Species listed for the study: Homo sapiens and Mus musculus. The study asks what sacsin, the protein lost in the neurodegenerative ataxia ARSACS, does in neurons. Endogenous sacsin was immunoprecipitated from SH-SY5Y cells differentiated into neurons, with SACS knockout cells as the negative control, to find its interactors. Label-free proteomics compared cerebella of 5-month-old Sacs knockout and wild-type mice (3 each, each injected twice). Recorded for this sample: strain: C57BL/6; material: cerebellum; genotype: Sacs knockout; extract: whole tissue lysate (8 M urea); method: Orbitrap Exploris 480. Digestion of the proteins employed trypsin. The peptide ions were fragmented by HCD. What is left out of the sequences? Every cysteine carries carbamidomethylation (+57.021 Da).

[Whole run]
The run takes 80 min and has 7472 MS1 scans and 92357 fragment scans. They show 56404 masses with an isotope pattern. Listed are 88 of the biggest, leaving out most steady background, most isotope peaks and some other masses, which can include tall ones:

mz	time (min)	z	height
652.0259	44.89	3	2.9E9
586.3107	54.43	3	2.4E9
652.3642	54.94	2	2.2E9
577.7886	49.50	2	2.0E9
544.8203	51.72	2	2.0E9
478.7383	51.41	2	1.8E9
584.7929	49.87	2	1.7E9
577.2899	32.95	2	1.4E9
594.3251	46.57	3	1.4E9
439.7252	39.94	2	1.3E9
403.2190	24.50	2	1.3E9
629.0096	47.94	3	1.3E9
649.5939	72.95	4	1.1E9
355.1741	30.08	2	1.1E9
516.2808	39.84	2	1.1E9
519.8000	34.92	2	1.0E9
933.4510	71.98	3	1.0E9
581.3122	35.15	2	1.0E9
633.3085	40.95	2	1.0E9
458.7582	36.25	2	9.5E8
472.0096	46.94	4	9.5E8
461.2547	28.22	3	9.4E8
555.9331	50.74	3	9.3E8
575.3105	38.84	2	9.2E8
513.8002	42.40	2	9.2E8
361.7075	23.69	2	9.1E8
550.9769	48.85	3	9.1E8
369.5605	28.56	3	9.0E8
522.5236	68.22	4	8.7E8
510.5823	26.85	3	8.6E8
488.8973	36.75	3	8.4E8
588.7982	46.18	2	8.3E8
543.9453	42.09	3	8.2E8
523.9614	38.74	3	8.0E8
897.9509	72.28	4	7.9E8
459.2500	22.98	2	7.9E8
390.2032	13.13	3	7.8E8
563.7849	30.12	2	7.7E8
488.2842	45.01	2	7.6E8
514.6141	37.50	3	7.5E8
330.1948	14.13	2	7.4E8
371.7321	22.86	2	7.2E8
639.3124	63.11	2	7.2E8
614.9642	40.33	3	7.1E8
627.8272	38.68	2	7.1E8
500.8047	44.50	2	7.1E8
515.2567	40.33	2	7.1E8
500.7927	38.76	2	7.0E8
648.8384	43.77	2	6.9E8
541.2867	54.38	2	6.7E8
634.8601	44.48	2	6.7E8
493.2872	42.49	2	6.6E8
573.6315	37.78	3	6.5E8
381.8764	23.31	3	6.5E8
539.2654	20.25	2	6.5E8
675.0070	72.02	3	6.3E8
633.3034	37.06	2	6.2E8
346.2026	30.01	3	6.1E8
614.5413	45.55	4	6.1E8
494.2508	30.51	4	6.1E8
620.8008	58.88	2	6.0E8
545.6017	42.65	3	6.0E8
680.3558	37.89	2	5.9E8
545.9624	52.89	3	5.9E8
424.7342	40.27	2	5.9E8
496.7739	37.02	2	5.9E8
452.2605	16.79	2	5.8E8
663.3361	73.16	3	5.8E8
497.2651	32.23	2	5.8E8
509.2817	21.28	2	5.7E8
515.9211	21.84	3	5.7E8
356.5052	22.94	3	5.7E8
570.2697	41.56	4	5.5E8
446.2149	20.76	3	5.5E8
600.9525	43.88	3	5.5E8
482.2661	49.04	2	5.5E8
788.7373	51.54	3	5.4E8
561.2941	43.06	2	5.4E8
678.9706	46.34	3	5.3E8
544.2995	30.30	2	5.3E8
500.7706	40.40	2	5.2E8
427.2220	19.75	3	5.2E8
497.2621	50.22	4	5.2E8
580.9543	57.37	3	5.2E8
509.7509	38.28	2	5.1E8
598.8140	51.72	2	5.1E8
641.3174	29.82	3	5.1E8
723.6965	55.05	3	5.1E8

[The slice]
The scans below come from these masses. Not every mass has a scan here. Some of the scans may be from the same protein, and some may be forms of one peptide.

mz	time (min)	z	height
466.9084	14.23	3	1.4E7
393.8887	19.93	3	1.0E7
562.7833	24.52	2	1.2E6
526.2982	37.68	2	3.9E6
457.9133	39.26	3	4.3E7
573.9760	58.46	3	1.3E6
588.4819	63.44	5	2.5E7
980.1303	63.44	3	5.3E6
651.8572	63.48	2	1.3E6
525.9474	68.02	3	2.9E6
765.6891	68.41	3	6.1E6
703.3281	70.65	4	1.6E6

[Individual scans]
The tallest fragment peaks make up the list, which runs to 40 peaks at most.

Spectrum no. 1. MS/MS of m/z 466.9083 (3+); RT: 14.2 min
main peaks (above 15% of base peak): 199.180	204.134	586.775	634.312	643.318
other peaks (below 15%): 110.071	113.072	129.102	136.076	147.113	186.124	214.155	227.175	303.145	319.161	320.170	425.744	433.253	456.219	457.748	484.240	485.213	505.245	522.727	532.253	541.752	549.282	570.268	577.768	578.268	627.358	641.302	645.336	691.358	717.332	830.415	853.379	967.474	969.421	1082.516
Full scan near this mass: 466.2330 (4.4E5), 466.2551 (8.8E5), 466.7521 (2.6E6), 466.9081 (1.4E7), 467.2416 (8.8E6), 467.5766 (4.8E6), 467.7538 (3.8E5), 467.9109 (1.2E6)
Sequence: ILYRPDGQHDGK
ID confidence: 0.99
Explained peaks: y11++ at 643.318 | y10++ at 586.775 | a2 at 199.180 | y2 at 204.134 | y11-H2O++ at 634.312 | y10-NH3++ at 578.268 | y3 at 319.161 | y8 at 853.379 | y10-H2O++ at 577.768 | y1-H2O at 129.102 | immonium H at 110.071 | y4 at 456.219 | b2 at 227.175 | y1 at 147.113 | int YRPD at 532.253 | y6 at 641.302 | int LYR at 433.253 | int YR at 320.170 | y9++ at 505.245 | immonium Y at 136.076 | y2-H2O at 186.124

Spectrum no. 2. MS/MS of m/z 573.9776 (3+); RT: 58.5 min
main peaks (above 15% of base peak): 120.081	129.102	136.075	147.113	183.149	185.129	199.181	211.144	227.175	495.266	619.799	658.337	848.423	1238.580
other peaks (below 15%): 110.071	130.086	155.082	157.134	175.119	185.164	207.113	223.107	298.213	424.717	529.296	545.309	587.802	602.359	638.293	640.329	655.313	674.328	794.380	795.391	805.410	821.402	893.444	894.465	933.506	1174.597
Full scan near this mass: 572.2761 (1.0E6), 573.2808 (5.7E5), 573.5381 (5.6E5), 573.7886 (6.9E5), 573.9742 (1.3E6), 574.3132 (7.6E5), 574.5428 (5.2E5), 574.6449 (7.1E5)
Sequence: ILALAPTFEM[Oxidation]NPMKK
ID confidence: 0.70
Alternative assignments: ILALAPTFEMNPM[Oxidation]KK, probability 0.20
Explained peaks for the first candidate: immonium F at 120.081 | a2 at 199.181 | y10++ at 619.799 | y1-H2O at 129.102 | y1 at 147.113 | b2 at 227.175 | y10 at 1238.580 | y11++ at 655.313 | y1-NH3 at 130.086 | b3 at 298.213 | y10-CH4SO++ at 587.802 | y10-CH4SO at 1174.597

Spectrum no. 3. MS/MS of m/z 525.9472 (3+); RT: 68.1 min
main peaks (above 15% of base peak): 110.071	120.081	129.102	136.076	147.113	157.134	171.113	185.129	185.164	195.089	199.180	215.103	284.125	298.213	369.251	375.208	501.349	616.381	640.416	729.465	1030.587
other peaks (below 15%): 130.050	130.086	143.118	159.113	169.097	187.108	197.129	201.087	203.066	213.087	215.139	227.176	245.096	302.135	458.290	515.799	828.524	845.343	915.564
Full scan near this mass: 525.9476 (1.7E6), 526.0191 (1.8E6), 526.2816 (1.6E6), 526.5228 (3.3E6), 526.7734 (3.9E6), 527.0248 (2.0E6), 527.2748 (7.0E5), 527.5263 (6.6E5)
Sequence: ILALAPTFEMNPMK
ID confidence: 0.90
Explained peaks: immonium F at 120.081 | a2 at 199.180 | y1-H2O at 129.102 | y1 at 147.113 | int LALA at 369.251 | y3 at 375.208 | b3 at 298.213 | b2 at 227.176 | y5-NH3++ at 302.135 | y1-NH3 at 130.086

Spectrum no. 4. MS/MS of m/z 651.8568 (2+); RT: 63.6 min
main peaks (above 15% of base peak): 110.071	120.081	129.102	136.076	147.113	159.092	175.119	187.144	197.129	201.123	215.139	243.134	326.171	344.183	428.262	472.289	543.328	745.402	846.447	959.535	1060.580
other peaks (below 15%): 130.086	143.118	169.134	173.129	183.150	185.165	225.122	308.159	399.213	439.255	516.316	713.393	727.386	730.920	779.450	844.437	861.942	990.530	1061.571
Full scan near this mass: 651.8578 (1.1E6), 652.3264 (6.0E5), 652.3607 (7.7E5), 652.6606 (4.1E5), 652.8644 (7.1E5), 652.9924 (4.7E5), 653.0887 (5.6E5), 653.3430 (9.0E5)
Sequence: ELTITW[Oxidation]APLSR
ID confidence: 0.90
Explained peaks: y7 at 846.447 | a2 at 215.139 | y6 at 745.402 | y4 at 472.289 | y5 at 543.328 | y9 at 1060.580 | y8 at 959.535 | b3-H2O at 326.171 | y1 at 175.119 | b2 at 243.134 | int LS at 201.123 | b3 at 344.183 | immonium W at 159.092 | b2-H2O at 225.122 | y6-H2O at 727.386 | int LS-CO at 173.129 | b4-H2O at 439.255

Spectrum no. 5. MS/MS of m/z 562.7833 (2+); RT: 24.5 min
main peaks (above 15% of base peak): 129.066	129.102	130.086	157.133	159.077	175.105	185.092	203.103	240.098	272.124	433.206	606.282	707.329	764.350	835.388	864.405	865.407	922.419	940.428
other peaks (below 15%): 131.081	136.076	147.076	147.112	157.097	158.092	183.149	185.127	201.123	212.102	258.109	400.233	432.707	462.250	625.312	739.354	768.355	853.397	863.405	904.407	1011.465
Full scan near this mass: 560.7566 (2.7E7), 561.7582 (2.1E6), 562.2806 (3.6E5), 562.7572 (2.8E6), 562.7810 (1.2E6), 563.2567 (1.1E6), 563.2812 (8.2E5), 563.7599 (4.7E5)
Sequence: LASNNYGMVR
ID confidence: 0.90
Explained peaks: y8-H2O at 922.419 | y8 at 940.428 | a2 at 157.133 | y9 at 1011.465 | y4 at 462.250 | b2 at 185.127 | y6 at 739.354 | y5 at 625.312 | immonium Y at 136.076 | y7 at 853.397 | y1-NH3 at 158.092

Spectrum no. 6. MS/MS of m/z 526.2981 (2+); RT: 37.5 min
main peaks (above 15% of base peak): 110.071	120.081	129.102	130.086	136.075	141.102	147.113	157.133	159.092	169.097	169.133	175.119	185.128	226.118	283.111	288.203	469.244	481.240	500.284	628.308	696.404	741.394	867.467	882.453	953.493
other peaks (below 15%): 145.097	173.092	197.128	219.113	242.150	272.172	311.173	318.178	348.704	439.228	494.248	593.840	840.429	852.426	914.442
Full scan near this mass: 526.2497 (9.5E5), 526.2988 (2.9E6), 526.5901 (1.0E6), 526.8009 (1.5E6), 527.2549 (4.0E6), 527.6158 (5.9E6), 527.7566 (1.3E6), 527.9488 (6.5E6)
Sequence: ALGNPVPDIR
ID confidence: 0.99
Explained peaks: y6 at 696.404 | a2 at 157.133 | y2 at 288.203 | y8 at 867.467 | y4 at 500.284 | b2 at 185.128 | y1 at 175.119 | b3 at 242.150 | int NPV at 311.173 | y6++ at 348.704

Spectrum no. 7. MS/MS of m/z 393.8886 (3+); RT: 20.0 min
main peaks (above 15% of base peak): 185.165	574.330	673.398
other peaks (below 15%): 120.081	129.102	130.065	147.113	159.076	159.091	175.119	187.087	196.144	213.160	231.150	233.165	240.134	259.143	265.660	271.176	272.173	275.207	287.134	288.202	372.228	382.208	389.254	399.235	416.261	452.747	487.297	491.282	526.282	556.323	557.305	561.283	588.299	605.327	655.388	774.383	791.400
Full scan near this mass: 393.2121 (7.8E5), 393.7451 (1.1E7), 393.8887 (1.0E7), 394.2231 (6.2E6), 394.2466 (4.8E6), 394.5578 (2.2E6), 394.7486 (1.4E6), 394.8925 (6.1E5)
Sequence: KFIWNSEKK
ID confidence: 0.90
Explained peaks: y1-H2O at 129.102 | immonium W at 159.091 | immonium F at 120.081 | y4 at 491.282 | y6 at 791.400 | y5 at 605.327 | y2 at 275.207 | y5-NH3 at 588.299 | b3 at 389.254 | y6-NH3 at 774.383 | b2-NH3 at 259.143 | y1 at 147.113 | y8++ at 526.282 | b3-NH3 at 372.228 | y7++ at 452.747

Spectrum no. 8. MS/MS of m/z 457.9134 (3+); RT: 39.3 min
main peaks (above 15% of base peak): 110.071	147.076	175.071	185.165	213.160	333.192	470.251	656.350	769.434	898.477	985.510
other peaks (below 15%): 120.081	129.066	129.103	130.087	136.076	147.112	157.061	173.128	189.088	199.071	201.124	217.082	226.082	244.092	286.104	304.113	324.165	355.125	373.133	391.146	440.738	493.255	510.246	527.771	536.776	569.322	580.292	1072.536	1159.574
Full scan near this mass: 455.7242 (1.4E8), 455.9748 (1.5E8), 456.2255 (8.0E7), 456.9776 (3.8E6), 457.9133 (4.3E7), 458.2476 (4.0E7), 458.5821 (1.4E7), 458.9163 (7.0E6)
Sequence: VLSSSEISVHWK
ID confidence: 0.99
Explained peaks: a2 at 185.165 | y5 at 656.350 | y6 at 769.434 | y8 at 985.510 | y3 at 470.251 | b2 at 213.160 | int SS at 175.071 | y2 at 333.192 | int SS-CO at 147.076 | y7 at 898.477 | immonium H at 110.071 | int SE at 217.082 | int SS-H2O at 157.061 | int SVH at 324.165 | y10++ at 580.292 | y1 at 147.112 | int LS-CO at 173.128 | y9 at 1072.536 | y8++ at 493.255 | y4 at 569.322 | int LS at 201.124 | y1-H2O at 129.103 | y9++ at 536.776 | y10 at 1159.574 | int SVHW at 510.246 | int SSSE at 391.146 | int SE-H2O at 199.071 | y1-NH3 at 130.087 | int SSE-H2O at 286.104 | int SSE at 304.113 | y7-H2O++ at 440.738 | int SE-CO at 189.088 | y9-H2O++ at 527.771

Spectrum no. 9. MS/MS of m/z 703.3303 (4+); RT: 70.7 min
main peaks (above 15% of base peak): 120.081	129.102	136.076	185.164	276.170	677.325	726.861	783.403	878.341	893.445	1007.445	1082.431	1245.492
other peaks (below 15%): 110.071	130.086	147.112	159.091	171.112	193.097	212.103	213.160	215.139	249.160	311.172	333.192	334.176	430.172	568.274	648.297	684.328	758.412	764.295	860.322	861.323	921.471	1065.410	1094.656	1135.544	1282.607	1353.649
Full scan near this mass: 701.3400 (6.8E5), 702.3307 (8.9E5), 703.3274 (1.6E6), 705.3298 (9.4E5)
Sequence: EYHYGNNFGYIVAFKPFDGEEWK
ID confidence: 0.99
Explained peaks: immonium F at 120.081 | y8 at 1007.445 | immonium Y at 136.076 | y1-H2O at 129.102 | y12++ at 726.861 | b7 at 878.341 | b9 at 1082.431 | y15++ at 893.445 | y13++ at 783.403 | y11++ at 677.325 | int FK at 276.170 | b10 at 1245.492 | int IV-CO at 185.164 | immonium H at 110.071 | y1 at 147.112 | y9 at 1135.544 | y5 at 648.297 | immonium W at 159.091 | y2 at 333.192 | y11 at 1353.649 | y10 at 1282.607 | int IV at 213.160 | y9++ at 568.274 | b9-NH3 at 1065.410 | b6 at 764.295 | int GYI at 334.176 | b3 at 430.172 | y1-NH3 at 130.086 | int VA at 171.112 | b7-H2O at 860.322

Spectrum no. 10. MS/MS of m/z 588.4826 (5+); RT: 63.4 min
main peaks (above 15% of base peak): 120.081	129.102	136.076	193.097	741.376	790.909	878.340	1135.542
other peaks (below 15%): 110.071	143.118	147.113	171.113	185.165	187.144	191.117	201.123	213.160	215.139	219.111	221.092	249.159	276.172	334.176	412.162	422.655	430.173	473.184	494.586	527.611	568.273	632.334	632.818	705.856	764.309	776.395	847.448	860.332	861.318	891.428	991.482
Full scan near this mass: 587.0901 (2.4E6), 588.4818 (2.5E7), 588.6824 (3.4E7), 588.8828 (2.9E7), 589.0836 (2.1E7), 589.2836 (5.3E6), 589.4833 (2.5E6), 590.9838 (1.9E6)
Against scan 9, the neutral mass is about 128.08 Da heavier. Shared peaks include that scan's b3, b6, b7 and y1. Shifted by that mass, divided by the ion's charge: scan 9's y5 to 776.395 (y6 here), y8 to 1135.542 (y9 here), y11++ to 741.376 (y12++ here), y12++ to 790.909 (y13++ here), y13++ to 847.448 (y14++ here).
Sequence: EYHYGNNFGYIVAFKPFDGEEWKK
ID confidence: 0.99
Explained peaks: immonium F at 120.081 | y1-H2O at 129.102 | y9 at 1135.542 | immonium Y at 136.076 | y13++ at 790.909 | y12++ at 741.376 | int YG-CO at 193.097 | b7 at 878.340 | int AF-CO at 191.117 | int YG at 221.092 | y14++ at 847.448 | int IV-CO at 185.165 | b7-NH3 at 861.318 | int FK at 276.172 | int GYI at 334.176 | y11++ at 705.856 | y9++ at 568.273 | immonium H at 110.071 | y1 at 147.113 | int AF at 219.111 | y6 at 776.395 | int IV at 213.160 | b7-H2O at 860.332 | int VA-CO at 143.118 | y12+++ at 494.586 | b3-H2O at 412.162 | b6 at 764.309 | b3 at 430.173 | y13+++ at 527.611 | int VA at 171.113 | y7 at 891.428

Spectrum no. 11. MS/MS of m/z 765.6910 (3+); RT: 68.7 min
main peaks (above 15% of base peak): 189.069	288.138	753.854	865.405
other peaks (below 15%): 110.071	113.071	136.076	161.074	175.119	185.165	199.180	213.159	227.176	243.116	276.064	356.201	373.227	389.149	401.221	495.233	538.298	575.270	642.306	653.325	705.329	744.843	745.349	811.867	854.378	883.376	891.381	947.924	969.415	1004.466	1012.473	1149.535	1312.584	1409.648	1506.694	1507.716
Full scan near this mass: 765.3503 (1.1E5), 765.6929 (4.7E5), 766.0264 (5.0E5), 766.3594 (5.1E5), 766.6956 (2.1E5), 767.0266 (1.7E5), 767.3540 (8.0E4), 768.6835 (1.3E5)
Sequence: GMVLLCDPPYHFPDDLSYR
ID confidence: 0.99
Explained peaks: y12++ at 753.854 | b3 at 288.138 | b2 at 189.069 | y7 at 865.405 | y8 at 1012.473 | a2 at 161.074 | y15++ at 947.924 | y16++ at 1004.466 | y14++ at 891.381 | y11 at 1409.648 | y9 at 1149.535 | y11++ at 705.329 | y4 at 538.298 | b4 at 401.221 | y12 at 1506.694 | y5 at 653.325 | int VL at 213.159 | int VL-CO at 185.165 | int CD at 276.064 | int LL-CO at 199.180 | a4 at 373.227 | y10 at 1312.584 | int PPYHF at 642.306 | int LCD at 389.149 | immonium H at 110.071 | immonium Y at 136.076 | int LL at 227.176 | int PPYH at 495.233 | y1 at 175.119 | y12-H2O++ isotope at 745.349 | y9++ at 575.270 | y12-H2O++ at 744.843

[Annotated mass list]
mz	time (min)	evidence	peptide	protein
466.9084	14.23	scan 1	ILYRPDGQHDGK	Cntn1
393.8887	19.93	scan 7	KFIWNSEKK	Atp1b1
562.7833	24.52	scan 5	LASNNYGMVR	Cntn1
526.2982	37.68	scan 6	ALGNPVPDIR	Cntn1
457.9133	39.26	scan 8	VLSSSEISVHWK	Cntn1
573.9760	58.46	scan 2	ILALAPTFEM[Oxidation]NPMKK (site uncertain)	Cntn1
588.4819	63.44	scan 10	EYHYGNNFGYIVAFKPFDGEEWKK	Cntn1
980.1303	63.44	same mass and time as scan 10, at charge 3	EYHYGNNFGYIVAFKPFDGEEWKK	Cntn1
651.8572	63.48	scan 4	ELTITW[Oxidation]APLSR	Cntn1
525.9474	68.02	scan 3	ILALAPTFEMNPMK	Cntn1
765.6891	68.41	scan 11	GMVLLCDPPYHFPDDLSYR	Cntn1
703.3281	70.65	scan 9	EYHYGNNFGYIVAFKPFDGEEWK	Cntn1

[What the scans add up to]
- Scans 1, 2, 3, 4, 5, 6, 8, 9, 10 and 11: 10 peptides of Contactin-1 (Cntn1, P12960). These scans cover residues 115-124, 153-171, 265-274, 408-422, 724-758, 821-832 and 944-955 of its 1020 residues.